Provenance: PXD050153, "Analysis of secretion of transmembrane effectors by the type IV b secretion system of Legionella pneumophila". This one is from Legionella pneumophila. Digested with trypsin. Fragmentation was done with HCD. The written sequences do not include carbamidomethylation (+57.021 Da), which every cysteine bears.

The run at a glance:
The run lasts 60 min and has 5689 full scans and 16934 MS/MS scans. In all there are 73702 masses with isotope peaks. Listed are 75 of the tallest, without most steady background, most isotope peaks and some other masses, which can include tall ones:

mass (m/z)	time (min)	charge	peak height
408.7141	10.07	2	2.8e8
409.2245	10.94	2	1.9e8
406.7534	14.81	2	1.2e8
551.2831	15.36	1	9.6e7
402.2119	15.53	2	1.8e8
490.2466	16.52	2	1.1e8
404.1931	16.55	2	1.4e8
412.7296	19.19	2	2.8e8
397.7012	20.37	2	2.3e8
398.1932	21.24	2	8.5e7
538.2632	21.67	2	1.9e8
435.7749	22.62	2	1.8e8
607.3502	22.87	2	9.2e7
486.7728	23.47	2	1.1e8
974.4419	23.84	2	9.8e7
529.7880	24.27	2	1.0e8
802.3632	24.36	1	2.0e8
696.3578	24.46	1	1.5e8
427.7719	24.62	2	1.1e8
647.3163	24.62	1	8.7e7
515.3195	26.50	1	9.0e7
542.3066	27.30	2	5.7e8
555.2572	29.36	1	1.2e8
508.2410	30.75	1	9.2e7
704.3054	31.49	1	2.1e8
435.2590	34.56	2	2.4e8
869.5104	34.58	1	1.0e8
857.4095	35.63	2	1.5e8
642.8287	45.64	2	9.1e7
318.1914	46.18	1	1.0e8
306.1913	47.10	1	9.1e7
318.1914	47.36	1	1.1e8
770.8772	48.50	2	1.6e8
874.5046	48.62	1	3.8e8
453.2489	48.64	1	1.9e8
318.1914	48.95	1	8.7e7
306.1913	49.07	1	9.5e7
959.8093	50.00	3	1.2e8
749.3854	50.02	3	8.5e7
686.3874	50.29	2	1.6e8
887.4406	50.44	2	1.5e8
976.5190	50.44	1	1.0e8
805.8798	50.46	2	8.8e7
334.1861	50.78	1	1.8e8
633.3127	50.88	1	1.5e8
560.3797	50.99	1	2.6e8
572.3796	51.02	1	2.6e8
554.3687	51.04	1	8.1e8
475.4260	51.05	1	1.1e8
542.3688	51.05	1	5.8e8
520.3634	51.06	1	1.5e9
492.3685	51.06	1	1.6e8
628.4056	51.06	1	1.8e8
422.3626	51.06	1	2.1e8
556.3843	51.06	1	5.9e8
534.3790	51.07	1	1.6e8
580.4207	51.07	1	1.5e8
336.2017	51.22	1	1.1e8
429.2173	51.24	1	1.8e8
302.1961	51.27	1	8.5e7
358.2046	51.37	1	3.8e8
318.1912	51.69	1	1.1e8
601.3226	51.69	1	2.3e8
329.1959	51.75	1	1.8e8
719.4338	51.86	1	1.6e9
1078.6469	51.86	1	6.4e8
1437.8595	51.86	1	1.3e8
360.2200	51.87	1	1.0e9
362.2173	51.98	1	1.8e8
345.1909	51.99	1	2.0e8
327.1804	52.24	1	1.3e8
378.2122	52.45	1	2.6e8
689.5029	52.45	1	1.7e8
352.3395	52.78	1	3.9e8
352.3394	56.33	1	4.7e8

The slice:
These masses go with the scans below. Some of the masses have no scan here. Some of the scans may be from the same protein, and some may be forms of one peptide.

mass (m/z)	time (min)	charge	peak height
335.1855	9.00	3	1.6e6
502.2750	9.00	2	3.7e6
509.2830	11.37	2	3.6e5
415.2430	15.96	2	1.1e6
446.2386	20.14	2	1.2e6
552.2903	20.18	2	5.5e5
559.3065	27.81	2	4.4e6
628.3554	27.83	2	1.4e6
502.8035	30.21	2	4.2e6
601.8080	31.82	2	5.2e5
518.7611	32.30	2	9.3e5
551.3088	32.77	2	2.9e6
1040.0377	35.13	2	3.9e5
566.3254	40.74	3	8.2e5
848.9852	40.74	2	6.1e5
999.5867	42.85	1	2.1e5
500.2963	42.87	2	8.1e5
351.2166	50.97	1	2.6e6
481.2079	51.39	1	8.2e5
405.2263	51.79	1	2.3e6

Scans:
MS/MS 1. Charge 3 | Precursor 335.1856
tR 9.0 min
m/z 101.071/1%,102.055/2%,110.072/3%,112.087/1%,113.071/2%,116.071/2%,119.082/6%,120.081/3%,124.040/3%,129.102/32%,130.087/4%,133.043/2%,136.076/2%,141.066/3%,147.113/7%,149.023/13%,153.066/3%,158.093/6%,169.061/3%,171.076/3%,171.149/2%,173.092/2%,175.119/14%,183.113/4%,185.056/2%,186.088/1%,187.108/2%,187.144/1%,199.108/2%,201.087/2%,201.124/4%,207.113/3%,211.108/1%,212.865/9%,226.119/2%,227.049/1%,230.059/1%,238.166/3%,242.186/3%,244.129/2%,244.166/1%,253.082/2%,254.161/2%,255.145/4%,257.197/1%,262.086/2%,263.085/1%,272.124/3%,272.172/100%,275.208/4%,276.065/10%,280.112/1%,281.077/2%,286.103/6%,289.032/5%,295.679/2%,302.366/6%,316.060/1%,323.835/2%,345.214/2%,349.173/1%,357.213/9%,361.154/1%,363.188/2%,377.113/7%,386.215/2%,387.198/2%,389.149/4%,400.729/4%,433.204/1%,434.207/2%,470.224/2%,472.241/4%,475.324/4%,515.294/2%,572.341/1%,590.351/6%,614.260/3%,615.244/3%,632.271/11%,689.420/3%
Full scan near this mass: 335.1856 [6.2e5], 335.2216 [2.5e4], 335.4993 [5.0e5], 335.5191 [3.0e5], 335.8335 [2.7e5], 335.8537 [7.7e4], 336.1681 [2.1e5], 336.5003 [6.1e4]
Identified fragments: 102.06 -> E immonium, 129.10 -> y1-H2O, 130.09 -> y1-NH3, 147.11 -> y1, 158.09 -> a2, 169.06 -> b2-NH3, 186.09 -> b2, 238.17 -> y4 2+, 257.20 -> y2-H2O, 275.21 -> y2, 295.68 -> y5 2+, 345.21 -> y6 2+, 400.73 -> y7-H2O 2+, 475.32 -> y4, 572.34 -> y5-H2O, 590.35 -> y5, 689.42 -> y6
Peptide call: NAEVDSIKK, 90%

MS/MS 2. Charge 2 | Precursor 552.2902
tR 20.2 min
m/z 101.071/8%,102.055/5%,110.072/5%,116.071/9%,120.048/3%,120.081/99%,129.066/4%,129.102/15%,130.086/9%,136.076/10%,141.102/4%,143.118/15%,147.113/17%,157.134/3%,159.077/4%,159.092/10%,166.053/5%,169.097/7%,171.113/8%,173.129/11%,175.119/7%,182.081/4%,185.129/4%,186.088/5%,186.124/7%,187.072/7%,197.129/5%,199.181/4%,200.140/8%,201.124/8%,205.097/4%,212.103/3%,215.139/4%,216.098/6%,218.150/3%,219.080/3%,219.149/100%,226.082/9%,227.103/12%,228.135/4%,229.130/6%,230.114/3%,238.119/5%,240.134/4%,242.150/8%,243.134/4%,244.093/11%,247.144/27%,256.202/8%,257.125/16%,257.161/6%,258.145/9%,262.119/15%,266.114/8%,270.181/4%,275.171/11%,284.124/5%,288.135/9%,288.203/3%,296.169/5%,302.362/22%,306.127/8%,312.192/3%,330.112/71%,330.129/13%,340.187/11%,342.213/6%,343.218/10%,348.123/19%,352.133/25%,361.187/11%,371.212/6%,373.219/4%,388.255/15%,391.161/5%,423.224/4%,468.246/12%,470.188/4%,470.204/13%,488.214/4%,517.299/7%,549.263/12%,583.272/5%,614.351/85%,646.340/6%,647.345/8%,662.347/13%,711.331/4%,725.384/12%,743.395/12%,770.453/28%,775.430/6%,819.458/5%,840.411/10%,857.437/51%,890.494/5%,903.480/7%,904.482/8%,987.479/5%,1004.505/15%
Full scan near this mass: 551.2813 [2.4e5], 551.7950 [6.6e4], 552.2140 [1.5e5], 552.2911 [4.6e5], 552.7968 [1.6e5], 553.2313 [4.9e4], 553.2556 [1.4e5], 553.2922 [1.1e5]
Identified fragments: 101.07 -> Q immonium, 102.06 -> E immonium, 120.08 -> F immonium, 129.10 -> y1-H2O, 130.09 -> y1-NH3, 147.11 -> y1, 215.14 -> int. EI-CO, 216.10 -> int. NQ(deam)-CO, 219.15 -> a2, 227.10 -> int. Q(deam)P, 242.15 -> int. IQ, 243.13 -> int. EI, 244.09 -> int. NQ(deam), 247.14 -> b2, 257.16 -> y2-H2O, 258.15 -> y2-NH3, 262.12 -> int. FN, 275.17 -> y2, 340.19 -> int. PEI, 361.19 -> b3, 388.26 -> y3, 391.16 -> int. FNQ(deam), 468.25 -> int. PEIQ, 470.19 -> int. NQ(deam)PE, 488.21 -> int. FNQ(deam)P, 517.30 -> y4, 614.35 -> y5, 725.38 -> y6-H2O, 743.40 -> y6, 840.41 -> y7-NH3, 857.44 -> y7, 987.48 -> y8-NH3, 1004.51 -> y8
Peptide call: VFNQ(deam)PEIQK, 99%

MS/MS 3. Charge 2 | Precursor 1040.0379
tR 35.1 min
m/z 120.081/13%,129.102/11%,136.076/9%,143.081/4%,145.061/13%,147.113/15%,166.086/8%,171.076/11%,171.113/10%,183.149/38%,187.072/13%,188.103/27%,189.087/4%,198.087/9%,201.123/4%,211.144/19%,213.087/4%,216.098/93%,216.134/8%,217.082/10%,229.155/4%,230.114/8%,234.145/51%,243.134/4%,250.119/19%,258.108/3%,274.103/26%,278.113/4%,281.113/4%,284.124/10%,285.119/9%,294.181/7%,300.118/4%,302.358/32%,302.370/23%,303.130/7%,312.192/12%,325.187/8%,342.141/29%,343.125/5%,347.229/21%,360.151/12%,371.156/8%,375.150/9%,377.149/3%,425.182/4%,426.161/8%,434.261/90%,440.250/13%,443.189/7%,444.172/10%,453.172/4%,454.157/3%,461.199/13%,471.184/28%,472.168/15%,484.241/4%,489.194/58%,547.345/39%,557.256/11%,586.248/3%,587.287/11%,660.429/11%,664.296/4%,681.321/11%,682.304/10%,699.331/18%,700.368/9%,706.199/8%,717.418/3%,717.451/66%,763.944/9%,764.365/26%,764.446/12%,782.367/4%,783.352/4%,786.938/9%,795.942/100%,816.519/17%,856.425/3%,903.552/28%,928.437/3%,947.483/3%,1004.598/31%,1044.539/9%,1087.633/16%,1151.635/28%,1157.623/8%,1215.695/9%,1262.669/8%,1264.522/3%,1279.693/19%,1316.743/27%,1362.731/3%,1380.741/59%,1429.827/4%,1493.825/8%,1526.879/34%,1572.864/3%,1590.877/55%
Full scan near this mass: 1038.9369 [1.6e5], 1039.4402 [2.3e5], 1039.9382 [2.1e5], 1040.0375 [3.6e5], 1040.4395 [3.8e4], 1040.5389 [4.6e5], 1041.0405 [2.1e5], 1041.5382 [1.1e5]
Identified fragments: 129.10 -> y1-H2O, 145.06 -> int. SG, 147.11 -> y1, 171.08 -> int. TS-H2O, 171.11 -> int. GL, 183.15 -> int. PI-CO, 187.07 -> int. GE, 188.10 -> a2, 189.09 -> int. TS, 198.09 -> b2-H2O, 201.12 -> int. IS, 211.14 -> int. PI, 216.10 -> b2, 216.13 -> y2-H2O, 230.11 -> int. TQ, 234.15 -> y2, 274.10 -> int. SGE, 284.12 -> int. GEP, 285.12 -> b3-H2O, 294.18 -> int. PIT-H2O, 303.13 -> b3, 312.19 -> int. PIT, 342.14 -> b4-H2O, 343.13 -> b4-NH3, 347.23 -> y3, 360.15 -> b4, 371.16 -> int. SGEP, 375.15 -> int. TSGE, 377.15 -> int. TQM(ox), 434.26 -> y4, 440.25 -> int. PITQ, 461.20 -> a5, 471.18 -> b5-H2O, 472.17 -> b5-NH3, 489.19 -> b5, 547.35 -> y5, 586.25 -> b6, 587.29 -> int. PITQM(ox), 660.43 -> y6, 681.32 -> b7-H2O, 682.30 -> b7-NH3, 699.33 -> b7, 717.45 -> y7, 763.94 -> y15-CH4SO 2+, 764.45 -> y15-CH4SO 2+ M+1, 782.37 -> b8-H2O, 783.35 -> b8-NH3, 786.94 -> y15-H2O 2+, 795.94 -> y15 2+, 816.52 -> y8, 903.55 -> y9, 928.44 -> b9, 1004.60 -> y10, 1087.63 -> y11-CH4SO, 1151.64 -> y11, 1215.70 -> y12-CH4SO, 1262.67 -> y12-NH3, 1279.69 -> y12, 1316.74 -> y13-CH4SO, 1362.73 -> y13-H2O, 1380.74 -> y13, 1429.83 -> y14-CH4SO, 1493.83 -> y14, 1526.88 -> y15-CH4SO, 1572.86 -> y15-H2O, 1590.88 -> y15
Peptide call: NTSGEPITQM(ox)TSVGLISLSK, 99%

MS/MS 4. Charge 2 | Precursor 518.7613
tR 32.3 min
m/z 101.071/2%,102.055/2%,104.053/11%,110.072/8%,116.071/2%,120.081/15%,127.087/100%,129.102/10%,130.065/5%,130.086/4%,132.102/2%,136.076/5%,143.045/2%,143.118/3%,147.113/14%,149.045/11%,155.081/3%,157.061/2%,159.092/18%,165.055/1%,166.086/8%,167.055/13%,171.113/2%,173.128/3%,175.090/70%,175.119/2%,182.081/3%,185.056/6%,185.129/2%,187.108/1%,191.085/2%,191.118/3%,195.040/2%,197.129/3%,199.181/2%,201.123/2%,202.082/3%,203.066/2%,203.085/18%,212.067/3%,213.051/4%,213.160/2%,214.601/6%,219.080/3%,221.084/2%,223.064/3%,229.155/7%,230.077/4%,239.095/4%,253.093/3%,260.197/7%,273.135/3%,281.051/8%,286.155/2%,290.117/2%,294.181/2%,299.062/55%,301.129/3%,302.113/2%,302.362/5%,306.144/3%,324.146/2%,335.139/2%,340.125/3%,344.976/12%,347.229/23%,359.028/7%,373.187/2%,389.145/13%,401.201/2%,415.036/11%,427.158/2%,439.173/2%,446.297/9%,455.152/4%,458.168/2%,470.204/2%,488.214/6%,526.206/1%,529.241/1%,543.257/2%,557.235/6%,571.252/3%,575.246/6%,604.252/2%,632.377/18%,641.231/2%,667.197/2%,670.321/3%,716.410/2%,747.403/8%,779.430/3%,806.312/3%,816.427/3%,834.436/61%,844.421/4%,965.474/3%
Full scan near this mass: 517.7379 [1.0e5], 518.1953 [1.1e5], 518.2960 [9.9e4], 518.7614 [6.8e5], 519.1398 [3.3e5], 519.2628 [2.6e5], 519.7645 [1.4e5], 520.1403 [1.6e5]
Identified fragments: 104.05 -> M immonium, 129.10 -> y1-H2O, 130.09 -> y1-NH3, 147.11 -> y1, 159.09 -> W immonium, 175.09 -> a2, 203.09 -> b2, 260.20 -> y2, 290.12 -> b3, 347.23 -> y3, 373.19 -> int. WVS, 389.15 -> int. SDW, 446.30 -> y4, 488.21 -> int. SDWV, 632.38 -> y5, 747.40 -> y6, 816.43 -> y7-H2O, 834.44 -> y7, 965.47 -> y8
Peptide call: AMSDWVSIK, 99%

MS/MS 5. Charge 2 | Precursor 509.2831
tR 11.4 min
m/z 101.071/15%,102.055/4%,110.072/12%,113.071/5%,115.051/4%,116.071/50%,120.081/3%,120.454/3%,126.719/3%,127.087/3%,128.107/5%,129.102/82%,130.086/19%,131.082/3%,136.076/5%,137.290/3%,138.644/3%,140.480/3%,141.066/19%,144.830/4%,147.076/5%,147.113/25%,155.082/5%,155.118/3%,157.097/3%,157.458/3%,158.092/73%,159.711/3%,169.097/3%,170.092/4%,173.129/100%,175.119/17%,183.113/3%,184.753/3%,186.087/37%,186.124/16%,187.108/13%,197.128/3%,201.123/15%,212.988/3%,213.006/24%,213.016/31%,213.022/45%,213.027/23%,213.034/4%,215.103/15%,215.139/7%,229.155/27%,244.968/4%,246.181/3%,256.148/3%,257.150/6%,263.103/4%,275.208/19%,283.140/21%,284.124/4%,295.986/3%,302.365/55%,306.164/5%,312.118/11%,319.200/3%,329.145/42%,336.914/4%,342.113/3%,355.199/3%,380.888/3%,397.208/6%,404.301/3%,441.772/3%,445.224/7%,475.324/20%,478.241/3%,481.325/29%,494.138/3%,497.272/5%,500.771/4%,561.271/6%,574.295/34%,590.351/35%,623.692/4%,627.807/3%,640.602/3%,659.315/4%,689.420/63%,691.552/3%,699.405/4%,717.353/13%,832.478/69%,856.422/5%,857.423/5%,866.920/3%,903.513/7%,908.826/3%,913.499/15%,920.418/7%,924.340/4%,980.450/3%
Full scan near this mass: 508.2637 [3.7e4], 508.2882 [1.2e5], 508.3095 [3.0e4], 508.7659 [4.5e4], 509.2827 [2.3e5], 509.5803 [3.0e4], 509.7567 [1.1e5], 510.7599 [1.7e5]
Against scan 1, this peptide measures about 14.02 Da heavier. Recurring here: that scan's b2, y1, y2, y4, y5 and y6.
Identified fragments: 129.10 -> y1-H2O, 130.09 -> y1-NH3, 147.11 -> y1, 158.09 -> a2, 186.09 -> b2, 275.21 -> y2, 312.12 -> b3-NH3, 329.15 -> b3, 475.32 -> y4, 500.77 -> precursor-NH3 2+, 590.35 -> y5, 689.42 -> y6, 832.48 -> y7, 903.51 -> y8
Peptide call: NAE(me)VDSIKK, 90%

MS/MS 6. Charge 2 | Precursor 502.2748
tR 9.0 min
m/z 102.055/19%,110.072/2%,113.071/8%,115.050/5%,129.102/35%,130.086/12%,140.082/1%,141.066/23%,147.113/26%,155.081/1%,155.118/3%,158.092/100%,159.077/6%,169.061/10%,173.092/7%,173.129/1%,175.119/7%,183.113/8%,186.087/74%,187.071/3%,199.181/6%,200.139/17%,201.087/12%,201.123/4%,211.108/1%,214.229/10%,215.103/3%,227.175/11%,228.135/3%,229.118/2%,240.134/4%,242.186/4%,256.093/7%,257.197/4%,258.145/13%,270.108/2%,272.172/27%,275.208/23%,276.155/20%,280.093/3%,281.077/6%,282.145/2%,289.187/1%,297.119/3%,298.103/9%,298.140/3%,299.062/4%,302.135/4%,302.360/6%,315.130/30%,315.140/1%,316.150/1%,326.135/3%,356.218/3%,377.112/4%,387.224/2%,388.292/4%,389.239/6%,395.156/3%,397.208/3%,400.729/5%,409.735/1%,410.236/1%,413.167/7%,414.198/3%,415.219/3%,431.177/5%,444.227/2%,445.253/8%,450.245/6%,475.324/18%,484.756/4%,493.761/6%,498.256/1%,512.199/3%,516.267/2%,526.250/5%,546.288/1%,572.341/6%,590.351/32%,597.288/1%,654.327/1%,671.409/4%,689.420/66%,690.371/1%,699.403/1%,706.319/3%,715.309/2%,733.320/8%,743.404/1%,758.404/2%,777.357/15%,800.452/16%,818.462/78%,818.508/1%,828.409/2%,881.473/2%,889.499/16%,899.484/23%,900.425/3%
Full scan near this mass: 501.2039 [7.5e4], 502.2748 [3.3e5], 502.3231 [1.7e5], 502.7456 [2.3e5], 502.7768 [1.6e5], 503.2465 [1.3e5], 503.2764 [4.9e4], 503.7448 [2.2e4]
Same neutral mass as scan 1, at another charge and at about the same time. The peaks in common include scan 1's b2, y1, y2, y4, y5 and y6.
Identified fragments: 102.06 -> E immonium, 129.10 -> y1-H2O, 130.09 -> y1-NH3, 147.11 -> y1, 158.09 -> a2, 169.06 -> b2-NH3, 173.09 -> int. AE-CO, 173.13 -> int. SI-CO, 183.11 -> int. SI-H2O, 186.09 -> b2, 201.09 -> int. AE, 201.12 -> int. SI, 211.11 -> int. EV-H2O, 215.10 -> int. VD, 229.12 -> int. EV, 242.19 -> int. IK, 257.20 -> y2-H2O, 275.21 -> y2, 297.12 -> b3-H2O, 298.10 -> b3-NH3, 298.14 -> int. DSI-H2O, 302.14 -> int. VDS, 315.13 -> b3, 316.15 -> int. DSI, 388.29 -> y3, 400.73 -> y7-H2O 2+, 409.74 -> y7 2+, 414.20 -> b4, 415.22 -> int. VDSI, 431.18 -> int. EVDS, 445.25 -> y8 2+, 475.32 -> y4, 493.76 -> precursor-NH3 2+, 512.20 -> b5-NH3, 572.34 -> y5-H2O, 590.35 -> y5, 671.41 -> y6-H2O, 689.42 -> y6, 800.45 -> y7-H2O, 818.46 -> y7, 889.50 -> y8
Peptide call: NAEVDSIKK, 99%

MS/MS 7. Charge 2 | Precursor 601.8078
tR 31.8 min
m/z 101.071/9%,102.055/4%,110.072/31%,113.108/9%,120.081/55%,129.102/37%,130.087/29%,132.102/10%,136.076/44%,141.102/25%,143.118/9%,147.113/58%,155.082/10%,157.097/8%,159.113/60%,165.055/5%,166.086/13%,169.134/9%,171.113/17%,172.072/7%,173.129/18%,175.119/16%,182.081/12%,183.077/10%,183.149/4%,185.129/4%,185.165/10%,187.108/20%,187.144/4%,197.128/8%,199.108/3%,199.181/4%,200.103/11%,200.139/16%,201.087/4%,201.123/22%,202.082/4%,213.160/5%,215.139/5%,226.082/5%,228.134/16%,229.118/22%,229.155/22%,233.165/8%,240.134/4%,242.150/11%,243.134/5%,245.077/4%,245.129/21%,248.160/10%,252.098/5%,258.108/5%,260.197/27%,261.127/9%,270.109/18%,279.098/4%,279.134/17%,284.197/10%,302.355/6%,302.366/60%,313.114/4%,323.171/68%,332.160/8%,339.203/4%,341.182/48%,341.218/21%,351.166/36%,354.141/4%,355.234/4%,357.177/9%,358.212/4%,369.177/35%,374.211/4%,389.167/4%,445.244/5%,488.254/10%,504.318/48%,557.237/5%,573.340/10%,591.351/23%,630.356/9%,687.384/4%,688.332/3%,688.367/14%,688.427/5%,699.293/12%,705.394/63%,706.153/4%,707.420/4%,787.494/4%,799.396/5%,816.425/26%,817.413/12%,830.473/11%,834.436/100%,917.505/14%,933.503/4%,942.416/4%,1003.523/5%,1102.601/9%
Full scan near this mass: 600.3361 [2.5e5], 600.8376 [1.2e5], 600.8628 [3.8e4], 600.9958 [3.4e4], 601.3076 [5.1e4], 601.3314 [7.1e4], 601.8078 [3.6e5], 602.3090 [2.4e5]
Identified fragments: 101.07 -> Q immonium, 102.06 -> E immonium, 120.08 -> F immonium, 129.10 -> y1-H2O, 130.09 -> y1-NH3, 147.11 -> y1, 155.08 -> a2, 183.08 -> b2, 252.10 -> b3-H2O, 260.20 -> y2, 270.11 -> b3, 332.16 -> int. SPF, 341.18 -> a4, 351.17 -> b4-H2O, 358.21 -> int. PFI, 369.18 -> b4, 445.24 -> int. SPFI, 504.32 -> y4, 573.34 -> y5-H2O, 591.35 -> y5, 687.38 -> y6-H2O, 688.37 -> y6-NH3, 699.29 -> b7, 705.39 -> y6, 816.43 -> y7-H2O, 817.41 -> y7-NH3, 834.44 -> y7, 933.50 -> y8
Peptide call: (pyro)-QASVENSPFIK, 99%

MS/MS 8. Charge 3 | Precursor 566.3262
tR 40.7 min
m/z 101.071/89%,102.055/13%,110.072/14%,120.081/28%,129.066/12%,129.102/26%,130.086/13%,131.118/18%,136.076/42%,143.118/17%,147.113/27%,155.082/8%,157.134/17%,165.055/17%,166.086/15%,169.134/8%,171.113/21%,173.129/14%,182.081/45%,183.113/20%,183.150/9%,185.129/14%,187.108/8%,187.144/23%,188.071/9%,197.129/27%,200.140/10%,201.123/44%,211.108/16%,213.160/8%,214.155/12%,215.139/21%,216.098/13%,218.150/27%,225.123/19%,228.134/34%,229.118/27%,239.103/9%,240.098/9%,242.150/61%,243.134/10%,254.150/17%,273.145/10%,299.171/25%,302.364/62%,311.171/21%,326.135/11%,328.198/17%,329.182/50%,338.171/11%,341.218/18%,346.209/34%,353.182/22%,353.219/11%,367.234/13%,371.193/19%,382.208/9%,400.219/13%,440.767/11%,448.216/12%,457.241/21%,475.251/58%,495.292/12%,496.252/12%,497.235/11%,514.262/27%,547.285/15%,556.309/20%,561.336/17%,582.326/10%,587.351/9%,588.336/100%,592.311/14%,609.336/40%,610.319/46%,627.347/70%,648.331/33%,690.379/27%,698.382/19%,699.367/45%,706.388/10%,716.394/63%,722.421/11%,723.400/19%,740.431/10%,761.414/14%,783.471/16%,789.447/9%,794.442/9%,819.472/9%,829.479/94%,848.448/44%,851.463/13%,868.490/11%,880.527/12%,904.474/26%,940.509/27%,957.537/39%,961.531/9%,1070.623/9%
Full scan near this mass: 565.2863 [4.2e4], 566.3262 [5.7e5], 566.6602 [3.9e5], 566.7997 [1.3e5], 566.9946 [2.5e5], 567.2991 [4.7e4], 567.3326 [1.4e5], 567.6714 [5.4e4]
Identified fragments: 101.07 -> Q immonium, 102.06 -> E immonium, 129.10 -> y1-H2O, 130.09 -> y1-NH3, 147.11 -> y1, 157.13 -> int. AL-CO, 185.13 -> int. AL, 187.14 -> int. TL-CO, 197.13 -> int. TL-H2O, 200.14 -> a2, 201.12 -> y2-NH3, 211.11 -> b2-NH3, 214.16 -> int. LQ-CO, 215.14 -> int. TL, 216.10 -> int. NT, 218.15 -> y2, 225.12 -> int. LE-H2O, 228.13 -> b2, 242.15 -> int. LQ, 243.13 -> int. LE, 299.17 -> int. LNA, 311.17 -> b3-H2O, 328.20 -> y3-H2O, 329.18 -> b3, 346.21 -> y3, 353.18 -> int. QLE-H2O, 371.19 -> int. QLE, 400.22 -> int. TLNA, 457.24 -> y4-H2O, 475.25 -> y4, 556.31 -> b5, 588.34 -> y5, 609.34 -> b6-H2O, 610.32 -> b6-NH3, 627.35 -> b6, 698.38 -> y6-H2O, 699.37 -> y6-NH3, 716.39 -> y6, 722.42 -> b7-H2O, 723.40 -> b7-NH3, 740.43 -> b7, 829.48 -> y7, 851.46 -> b8-NH3, 868.49 -> b8, 940.51 -> y8-NH3, 957.54 -> y8, 1070.62 -> y9
Peptide call: INTLNALQLQLEQAK, 99%

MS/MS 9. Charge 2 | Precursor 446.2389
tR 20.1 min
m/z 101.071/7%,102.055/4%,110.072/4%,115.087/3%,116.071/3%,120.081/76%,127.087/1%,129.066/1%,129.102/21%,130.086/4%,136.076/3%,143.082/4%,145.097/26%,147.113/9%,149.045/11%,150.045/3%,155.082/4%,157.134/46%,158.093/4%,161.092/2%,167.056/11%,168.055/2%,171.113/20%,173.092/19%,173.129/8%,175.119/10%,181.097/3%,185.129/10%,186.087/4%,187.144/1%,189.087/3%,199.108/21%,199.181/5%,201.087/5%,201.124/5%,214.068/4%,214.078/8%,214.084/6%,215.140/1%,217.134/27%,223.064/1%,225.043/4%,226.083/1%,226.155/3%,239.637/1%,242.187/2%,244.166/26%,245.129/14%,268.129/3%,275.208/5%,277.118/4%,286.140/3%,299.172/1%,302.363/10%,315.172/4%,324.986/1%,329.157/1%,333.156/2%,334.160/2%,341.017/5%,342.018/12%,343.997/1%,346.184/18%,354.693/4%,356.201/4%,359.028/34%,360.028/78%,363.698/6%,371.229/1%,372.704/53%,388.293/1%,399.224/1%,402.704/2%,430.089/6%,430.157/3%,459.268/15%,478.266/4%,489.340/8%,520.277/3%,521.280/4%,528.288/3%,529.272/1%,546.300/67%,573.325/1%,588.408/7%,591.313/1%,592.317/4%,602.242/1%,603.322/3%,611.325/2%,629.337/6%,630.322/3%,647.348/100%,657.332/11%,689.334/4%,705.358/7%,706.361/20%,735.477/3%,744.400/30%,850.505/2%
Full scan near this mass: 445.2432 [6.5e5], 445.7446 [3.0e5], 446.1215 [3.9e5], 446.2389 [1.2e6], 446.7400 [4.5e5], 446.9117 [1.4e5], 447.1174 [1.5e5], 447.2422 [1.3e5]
Identified fragments: 120.08 -> F immonium, 158.09 -> y1-NH3, 161.09 -> int. TS-CO, 171.11 -> int. LG, 173.13 -> int. SL-CO, 175.12 -> y1, 181.10 -> int. PT-H2O, 189.09 -> int. TS, 199.11 -> int. PT, 201.12 -> int. SL, 217.13 -> a2, 245.13 -> b2, 268.13 -> int. PTS-H2O, 286.14 -> int. PTS, 315.17 -> y6-H2O 2+, 329.16 -> y3-NH3, 346.18 -> y3, 363.70 -> y7-H2O 2+, 372.70 -> y7 2+, 399.22 -> int. PTSL, 459.27 -> y4, 529.27 -> y5-NH3, 629.34 -> y6-H2O, 630.32 -> y6-NH3, 647.35 -> y6, 744.40 -> y7
Peptide call: FPTSLGNR, 99%

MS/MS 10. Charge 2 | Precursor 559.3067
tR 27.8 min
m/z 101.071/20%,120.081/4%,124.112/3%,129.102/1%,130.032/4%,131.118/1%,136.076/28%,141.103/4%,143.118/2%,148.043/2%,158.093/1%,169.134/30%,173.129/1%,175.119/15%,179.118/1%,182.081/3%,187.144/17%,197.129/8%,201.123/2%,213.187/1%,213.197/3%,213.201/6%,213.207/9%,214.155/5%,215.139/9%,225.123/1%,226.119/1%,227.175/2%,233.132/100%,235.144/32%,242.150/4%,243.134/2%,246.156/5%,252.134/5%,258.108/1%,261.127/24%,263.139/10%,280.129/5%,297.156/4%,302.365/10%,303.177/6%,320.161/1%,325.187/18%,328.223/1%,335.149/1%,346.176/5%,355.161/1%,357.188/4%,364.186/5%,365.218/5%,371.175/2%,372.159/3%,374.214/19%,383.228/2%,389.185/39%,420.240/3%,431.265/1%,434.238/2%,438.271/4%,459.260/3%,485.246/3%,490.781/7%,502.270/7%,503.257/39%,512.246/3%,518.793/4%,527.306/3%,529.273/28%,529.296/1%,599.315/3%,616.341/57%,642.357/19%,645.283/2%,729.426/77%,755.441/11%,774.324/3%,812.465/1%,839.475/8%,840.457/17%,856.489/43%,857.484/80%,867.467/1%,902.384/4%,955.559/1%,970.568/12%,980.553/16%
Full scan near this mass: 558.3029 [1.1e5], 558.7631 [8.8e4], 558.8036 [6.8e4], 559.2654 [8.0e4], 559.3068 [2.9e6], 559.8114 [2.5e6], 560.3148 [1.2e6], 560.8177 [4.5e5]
Identified fragments: 101.07 -> Q immonium, 158.09 -> y1-NH3, 175.12 -> y1, 197.13 -> b2-CH4SO, 214.16 -> int. LQ-CO, 215.14 -> int. LE-CO, 225.12 -> int. LE-H2O, 227.18 -> int. LL, 233.13 -> a2, 242.15 -> int. LQ, 243.13 -> int. LE, 246.16 -> y2, 252.13 -> y4 2+, 258.11 -> int. EQ, 261.13 -> b2, 325.19 -> b3-CH4SO, 357.19 -> y3-NH3, 365.22 -> y6 2+, 371.18 -> b3-H2O, 372.16 -> b3-NH3, 374.21 -> y3, 389.19 -> b3, 420.24 -> y7-H2O 2+, 438.27 -> b4-CH4SO, 485.25 -> b4-NH3, 502.27 -> b4, 503.26 -> y4, 527.31 -> precursor-CH4SO 2+, 599.32 -> y5-NH3, 616.34 -> y5, 729.43 -> y6, 839.48 -> y7-H2O, 840.46 -> y7-NH3, 857.48 -> y7, 970.57 -> y8
Peptide call: M(ox)LQLLEQAR, 99%
Probably mixed in: YVTILPEQR (2+, m/z 559.81): 263.14 -> b2, 303.18 -> y2, 364.19 -> b3, 529.27 -> y4, 642.36 -> y5, 755.44 -> y6, 856.49 -> y7, 955.56 -> y8

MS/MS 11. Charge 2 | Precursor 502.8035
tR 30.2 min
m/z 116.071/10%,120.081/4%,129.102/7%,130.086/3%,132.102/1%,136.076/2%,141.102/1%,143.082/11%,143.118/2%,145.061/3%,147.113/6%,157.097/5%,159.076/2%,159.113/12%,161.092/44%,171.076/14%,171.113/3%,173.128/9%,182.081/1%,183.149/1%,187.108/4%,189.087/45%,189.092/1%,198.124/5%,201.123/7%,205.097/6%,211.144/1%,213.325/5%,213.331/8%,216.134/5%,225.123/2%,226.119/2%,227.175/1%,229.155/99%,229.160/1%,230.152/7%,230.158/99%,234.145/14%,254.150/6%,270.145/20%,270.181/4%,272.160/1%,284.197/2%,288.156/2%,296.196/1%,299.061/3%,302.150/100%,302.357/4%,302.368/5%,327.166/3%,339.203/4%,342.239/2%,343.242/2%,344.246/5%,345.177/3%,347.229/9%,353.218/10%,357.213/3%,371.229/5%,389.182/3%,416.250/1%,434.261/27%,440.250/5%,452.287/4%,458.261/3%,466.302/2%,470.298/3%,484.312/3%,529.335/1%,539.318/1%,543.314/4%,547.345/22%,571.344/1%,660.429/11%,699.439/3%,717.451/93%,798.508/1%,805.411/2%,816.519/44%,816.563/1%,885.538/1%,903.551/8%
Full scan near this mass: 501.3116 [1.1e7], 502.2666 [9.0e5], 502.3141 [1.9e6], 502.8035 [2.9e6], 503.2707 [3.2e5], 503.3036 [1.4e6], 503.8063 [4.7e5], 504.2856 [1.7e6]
Against scan 3, the neutral mass is about 1074.47 Da lighter. Shared peaks include scan 3's y2, y3, y4, y5, y6, y7, y8 and y9.
Identified fragments: 129.10 -> y1-H2O, 130.09 -> y1-NH3, 143.12 -> int. GL-CO, 147.11 -> y1, 157.10 -> int. VG, 159.11 -> int. SV-CO, 161.09 -> a2, 171.08 -> b2-H2O, 171.11 -> int. GL, 173.13 -> int. IS-CO, 187.11 -> int. SV, 189.09 -> b2, 201.12 -> int. IS, 216.13 -> y2-H2O, 227.18 -> int. LI, 234.15 -> y2, 270.15 -> b3-H2O, 270.18 -> int. VGL, 284.20 -> int. GLI, 288.16 -> b3, 327.17 -> b4-H2O, 345.18 -> b4, 347.23 -> y3, 357.21 -> int. SVGL, 371.23 -> int. GLIS, 416.25 -> y4-H2O, 434.26 -> y4, 440.25 -> b5-H2O, 458.26 -> b5, 529.34 -> y5-H2O, 547.35 -> y5, 571.34 -> b6, 660.43 -> y6, 699.44 -> y7-H2O, 717.45 -> y7, 798.51 -> y8-H2O, 816.52 -> y8, 885.54 -> y9-H2O, 903.55 -> y9
Peptide call: TSVGLISLSK, 99%

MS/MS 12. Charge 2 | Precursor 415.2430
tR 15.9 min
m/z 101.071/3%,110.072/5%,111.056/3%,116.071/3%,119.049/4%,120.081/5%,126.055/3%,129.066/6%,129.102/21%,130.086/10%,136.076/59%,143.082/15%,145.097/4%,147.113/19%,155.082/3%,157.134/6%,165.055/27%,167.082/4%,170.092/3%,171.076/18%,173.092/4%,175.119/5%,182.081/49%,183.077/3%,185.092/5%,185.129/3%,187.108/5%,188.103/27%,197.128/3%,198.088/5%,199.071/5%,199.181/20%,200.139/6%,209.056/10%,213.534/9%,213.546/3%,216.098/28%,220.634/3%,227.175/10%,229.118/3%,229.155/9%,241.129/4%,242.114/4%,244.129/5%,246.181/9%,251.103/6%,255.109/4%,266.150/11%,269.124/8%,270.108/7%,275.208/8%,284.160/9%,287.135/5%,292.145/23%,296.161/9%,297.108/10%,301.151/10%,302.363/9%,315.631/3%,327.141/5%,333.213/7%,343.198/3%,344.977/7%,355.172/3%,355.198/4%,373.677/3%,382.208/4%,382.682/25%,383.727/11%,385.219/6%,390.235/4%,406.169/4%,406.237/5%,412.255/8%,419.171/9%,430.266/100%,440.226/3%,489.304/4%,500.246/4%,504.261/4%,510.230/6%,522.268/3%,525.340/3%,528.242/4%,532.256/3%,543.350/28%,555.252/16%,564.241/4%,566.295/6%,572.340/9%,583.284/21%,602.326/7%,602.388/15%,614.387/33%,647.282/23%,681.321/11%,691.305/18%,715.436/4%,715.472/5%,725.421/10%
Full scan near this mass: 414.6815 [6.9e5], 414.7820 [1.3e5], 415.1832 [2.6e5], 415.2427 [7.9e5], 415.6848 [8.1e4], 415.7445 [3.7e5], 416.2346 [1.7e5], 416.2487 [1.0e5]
Identified fragments: 129.10 -> y1-H2O, 130.09 -> y1-NH3, 147.11 -> y1, 188.10 -> a2, 198.09 -> b2-H2O, 199.07 -> b2-NH3, 216.10 -> b2, 229.16 -> y2-NH3, 246.18 -> y2, 266.15 -> int. PSV-H2O, 269.12 -> b3-H2O, 270.11 -> b3-NH3, 284.16 -> int. PSV, 287.14 -> b3, 333.21 -> y3, 382.21 -> b4-H2O, 406.24 -> precursor-H2O 2+, 412.26 -> y4-H2O, 430.27 -> y4, 525.34 -> y5-H2O, 543.35 -> y5, 566.30 -> b6-H2O, 614.39 -> y6, 715.44 -> y7
Peptide call: NTAIPSVK, 99%

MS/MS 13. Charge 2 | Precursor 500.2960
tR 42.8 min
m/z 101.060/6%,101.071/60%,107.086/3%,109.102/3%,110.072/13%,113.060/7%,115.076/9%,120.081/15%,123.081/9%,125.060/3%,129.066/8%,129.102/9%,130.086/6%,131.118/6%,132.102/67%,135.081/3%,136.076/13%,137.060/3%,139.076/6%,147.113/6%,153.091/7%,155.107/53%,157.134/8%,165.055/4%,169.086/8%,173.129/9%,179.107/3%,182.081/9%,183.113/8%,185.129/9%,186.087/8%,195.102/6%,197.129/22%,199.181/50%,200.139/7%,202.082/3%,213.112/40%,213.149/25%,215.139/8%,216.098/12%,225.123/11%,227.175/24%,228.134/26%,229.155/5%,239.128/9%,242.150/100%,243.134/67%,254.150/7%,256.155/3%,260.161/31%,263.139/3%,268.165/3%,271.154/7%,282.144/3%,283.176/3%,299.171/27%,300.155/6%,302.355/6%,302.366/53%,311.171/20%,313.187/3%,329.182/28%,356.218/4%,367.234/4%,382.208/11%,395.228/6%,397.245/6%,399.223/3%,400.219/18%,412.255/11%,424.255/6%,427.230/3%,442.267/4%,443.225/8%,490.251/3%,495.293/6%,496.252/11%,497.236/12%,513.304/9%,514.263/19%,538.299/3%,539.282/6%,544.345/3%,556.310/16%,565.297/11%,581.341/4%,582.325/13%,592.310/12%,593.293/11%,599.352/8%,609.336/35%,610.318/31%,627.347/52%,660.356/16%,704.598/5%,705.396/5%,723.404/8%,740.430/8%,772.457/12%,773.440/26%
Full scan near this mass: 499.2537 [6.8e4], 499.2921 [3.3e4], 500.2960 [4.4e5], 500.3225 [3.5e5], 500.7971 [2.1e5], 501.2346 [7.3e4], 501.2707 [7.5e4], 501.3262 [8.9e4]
Compared with scan 8, the neutral mass is about 697.38 Da lighter. Shared peaks include that scan's b2, b3, b5, b6 and b7. Moved by the same mass: that scan's y7 to 132.10 (y1 here), y8 to 260.16 (y2 here).
Identified fragments: 101.07 -> Q immonium, 132.10 -> y1, 200.14 -> a2, 228.13 -> b2, 242.15 -> y2-H2O, 243.13 -> y2-NH3, 260.16 -> y2, 299.17 -> int. LNA, 311.17 -> b3-H2O, 313.19 -> int. ALQ, 329.18 -> b3, 356.22 -> y3-NH3, 400.22 -> int. TLNA, 412.26 -> int. LNAL, 424.26 -> b4-H2O, 427.23 -> int. NALQ, 442.27 -> b4, 443.23 -> int. NTLN, 538.30 -> b5-H2O, 539.28 -> b5-NH3, 556.31 -> b5, 599.35 -> a6, 609.34 -> b6-H2O, 610.32 -> b6-NH3, 627.35 -> b6, 723.40 -> b7-NH3, 740.43 -> b7, 772.46 -> y7
Peptide call: INTLNALQL, 99%

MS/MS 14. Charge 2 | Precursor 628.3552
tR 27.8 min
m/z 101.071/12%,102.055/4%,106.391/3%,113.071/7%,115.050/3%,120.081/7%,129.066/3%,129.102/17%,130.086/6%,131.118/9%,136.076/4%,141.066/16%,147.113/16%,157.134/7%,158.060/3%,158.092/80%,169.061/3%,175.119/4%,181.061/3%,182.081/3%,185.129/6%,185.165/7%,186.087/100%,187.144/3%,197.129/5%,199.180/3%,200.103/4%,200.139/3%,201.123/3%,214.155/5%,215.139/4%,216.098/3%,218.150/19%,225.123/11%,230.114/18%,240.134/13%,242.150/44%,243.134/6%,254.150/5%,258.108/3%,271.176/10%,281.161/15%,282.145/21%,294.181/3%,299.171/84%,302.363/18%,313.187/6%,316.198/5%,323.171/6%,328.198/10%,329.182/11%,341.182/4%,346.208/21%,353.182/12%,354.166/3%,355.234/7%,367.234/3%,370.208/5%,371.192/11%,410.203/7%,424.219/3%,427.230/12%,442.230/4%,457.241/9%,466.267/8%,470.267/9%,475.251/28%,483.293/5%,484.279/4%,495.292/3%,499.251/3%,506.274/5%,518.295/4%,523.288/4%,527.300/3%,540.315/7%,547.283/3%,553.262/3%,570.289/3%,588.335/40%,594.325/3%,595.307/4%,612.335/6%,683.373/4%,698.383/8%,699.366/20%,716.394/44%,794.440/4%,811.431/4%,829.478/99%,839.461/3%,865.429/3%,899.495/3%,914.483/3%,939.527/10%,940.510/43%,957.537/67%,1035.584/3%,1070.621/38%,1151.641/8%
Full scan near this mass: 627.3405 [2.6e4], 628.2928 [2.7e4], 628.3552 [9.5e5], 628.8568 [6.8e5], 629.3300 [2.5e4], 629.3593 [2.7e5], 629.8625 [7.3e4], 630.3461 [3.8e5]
Compared with scan 8, the neutral mass is about 441.26 Da lighter. Recurring here: scan 8's y2, y3, y4, y5, y6, y7, y8 and y9. Shifted by that mass: scan 8's b6 to 186.09 (b2 here), b7 to 299.17 (b3 here), b8 to 427.23 (b4 here).
Identified fragments: 101.07 -> Q immonium, 102.06 -> E immonium, 129.10 -> y1-H2O, 130.09 -> y1-NH3, 147.11 -> y1, 157.13 -> int. AL-CO, 158.09 -> a2, 169.06 -> b2-NH3, 185.13 -> int. AL, 186.09 -> b2, 200.10 -> int. QA, 200.14 -> y2-H2O, 201.12 -> y2-NH3, 214.16 -> int. LQ-CO, 215.14 -> int. LE-CO, 218.15 -> y2, 225.12 -> int. LE-H2O, 230.11 -> int. EQ-CO, 242.15 -> int. LQ, 243.13 -> int. LE, 258.11 -> int. EQ, 271.18 -> a3, 281.16 -> b3-H2O, 282.15 -> b3-NH3, 299.17 -> b3, 313.19 -> int. ALQ, 328.20 -> y3-H2O, 329.18 -> y3-NH3, 346.21 -> y3, 353.18 -> int. QLE-H2O, 355.23 -> int. LQL, 370.21 -> int. QLQ, 371.19 -> int. QLE, 410.20 -> b4-NH3, 427.23 -> b4, 442.23 -> int. LEQA, 457.24 -> y4-H2O, 470.27 -> y8-H2O 2+, 475.25 -> y4, 483.29 -> int. LQLQ, 484.28 -> int. LQLE, 499.25 -> int. QLEQ, 523.29 -> b5-NH3, 527.30 -> y9-NH3 2+, 540.32 -> b5, 588.34 -> y5, 698.38 -> y6-H2O, 699.37 -> y6-NH3, 716.39 -> y6, 829.48 -> y7, 939.53 -> y8-H2O, 940.51 -> y8-NH3, 957.54 -> y8, 1070.62 -> y9
Peptide call: NALQLQLEQAK, 99%

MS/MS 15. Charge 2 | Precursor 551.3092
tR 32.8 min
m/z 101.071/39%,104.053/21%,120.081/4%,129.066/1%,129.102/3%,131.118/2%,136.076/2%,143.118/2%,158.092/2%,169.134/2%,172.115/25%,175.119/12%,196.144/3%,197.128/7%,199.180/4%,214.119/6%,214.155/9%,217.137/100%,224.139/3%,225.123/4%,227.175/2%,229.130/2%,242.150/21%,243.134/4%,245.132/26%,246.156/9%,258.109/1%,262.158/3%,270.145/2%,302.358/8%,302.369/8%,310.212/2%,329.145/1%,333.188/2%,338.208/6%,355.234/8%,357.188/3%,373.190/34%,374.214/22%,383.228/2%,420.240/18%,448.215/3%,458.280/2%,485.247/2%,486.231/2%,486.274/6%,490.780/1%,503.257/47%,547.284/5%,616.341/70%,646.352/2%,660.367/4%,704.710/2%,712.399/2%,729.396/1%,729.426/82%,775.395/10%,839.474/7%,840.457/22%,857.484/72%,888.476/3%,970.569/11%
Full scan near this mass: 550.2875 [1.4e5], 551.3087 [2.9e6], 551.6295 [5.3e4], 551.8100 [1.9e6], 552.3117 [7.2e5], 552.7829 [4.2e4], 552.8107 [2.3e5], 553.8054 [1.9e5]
Against scan 10, the neutral mass is about 15.99 Da lighter. Recurring here: that scan's y1, y2, y3, y4, y5, y6, y7 and y8. Shifted by that mass: scan 10's b2 to 245.13, b3 to 373.19, b4 to 486.27.
Identified fragments: 101.07 -> Q immonium, 104.05 -> M immonium, 158.09 -> y1-NH3, 175.12 -> y1, 199.18 -> int. LL-CO, 214.16 -> int. LQ-CO, 217.14 -> a2, 225.12 -> int. LE-H2O, 227.18 -> int. LL, 229.13 -> y2-NH3, 242.15 -> int. LQ, 243.13 -> int. LE, 245.13 -> b2, 246.16 -> y2, 258.11 -> int. EQ, 329.15 -> int. EQA, 355.23 -> int. LQL, 357.19 -> y3-NH3, 373.19 -> b3, 374.21 -> y3, 420.24 -> y7-H2O 2+, 458.28 -> a4, 485.25 -> y4-H2O, 486.23 -> y4-NH3, 486.27 -> b4, 503.26 -> y4, 616.34 -> y5, 712.40 -> y6-NH3, 729.43 -> y6, 839.47 -> y7-H2O, 840.46 -> y7-NH3, 857.48 -> y7, 970.57 -> y8
Peptide call: MLQLLEQAR, 99%
Probably mixed in: GGVIDLVDASR (2+, m/z 551.30): 214.12 -> b3, 333.19 -> y3, 448.22 -> y4, 547.28 -> y5, 660.37 -> y6, 775.40 -> y7, 888.48 -> y8

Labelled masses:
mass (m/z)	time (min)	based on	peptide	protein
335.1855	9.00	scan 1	NAEVDSIKK	Thiol:disulfide interchange protein DsbD (A0A378K5L8)
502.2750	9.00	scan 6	NAEVDSIKK	Thiol:disulfide interchange protein DsbD (A0A378K5L8)
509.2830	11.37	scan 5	NAE(me)VDSIKK	Thiol:disulfide interchange protein DsbD (A0A378K5L8)
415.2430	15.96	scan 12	NTAIPSVK	Thiol:disulfide interchange protein DsbD (A0A378K5L8)
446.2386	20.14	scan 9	FPTSLGNR	Thiol:disulfide interchange protein DsbD (A0A378K5L8)
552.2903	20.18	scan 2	VFNQ(deam)PEIQK	Thiol:disulfide interchange protein DsbD (A0A378K5L8)
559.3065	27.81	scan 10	M(ox)LQLLEQAR	Thiol:disulfide interchange protein DsbD (A0A378K5L8)
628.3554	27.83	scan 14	NALQLQLEQAK	Thiol:disulfide interchange protein DsbD (A0A378K5L8)
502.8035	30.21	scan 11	TSVGLISLSK	Thiol:disulfide interchange protein DsbD (A0A378K5L8)
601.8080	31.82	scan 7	(pyro)-QASVENSPFIK	Thiol:disulfide interchange protein DsbD (A0A378K5L8)
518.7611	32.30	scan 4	AMSDWVSIK	Thiol:disulfide interchange protein DsbD (A0A378K5L8)
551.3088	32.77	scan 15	MLQLLEQAR	Thiol:disulfide interchange protein DsbD (A0A378K5L8)
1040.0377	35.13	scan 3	NTSGEPITQM(ox)TSVGLISLSK	Thiol:disulfide interchange protein DsbD (A0A378K5L8)
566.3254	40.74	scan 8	INTLNALQLQLEQAK	Thiol:disulfide interchange protein DsbD (A0A378K5L8)
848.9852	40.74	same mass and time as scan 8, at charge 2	INTLNALQLQLEQAK	Thiol:disulfide interchange protein DsbD (A0A378K5L8)
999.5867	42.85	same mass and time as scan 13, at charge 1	INTLNALQL	Thiol:disulfide interchange protein DsbD (A0A378K5L8)
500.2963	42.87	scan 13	INTLNALQL	Thiol:disulfide interchange protein DsbD (A0A378K5L8)
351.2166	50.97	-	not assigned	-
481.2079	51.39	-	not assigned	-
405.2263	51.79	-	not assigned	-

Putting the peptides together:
- Scans 1, 2, 3, 4, 5, 6, 7, 8, 9, 10, 11, 12, 13, 14 and 15: 12 peptides of Thiol:disulfide interchange protein DsbD (dsbD_2, A0A378K5L8). These scans cover residues 147-154, 312-319, 322-347, 372-389, 396-404 and 418-446 of its 449 residues.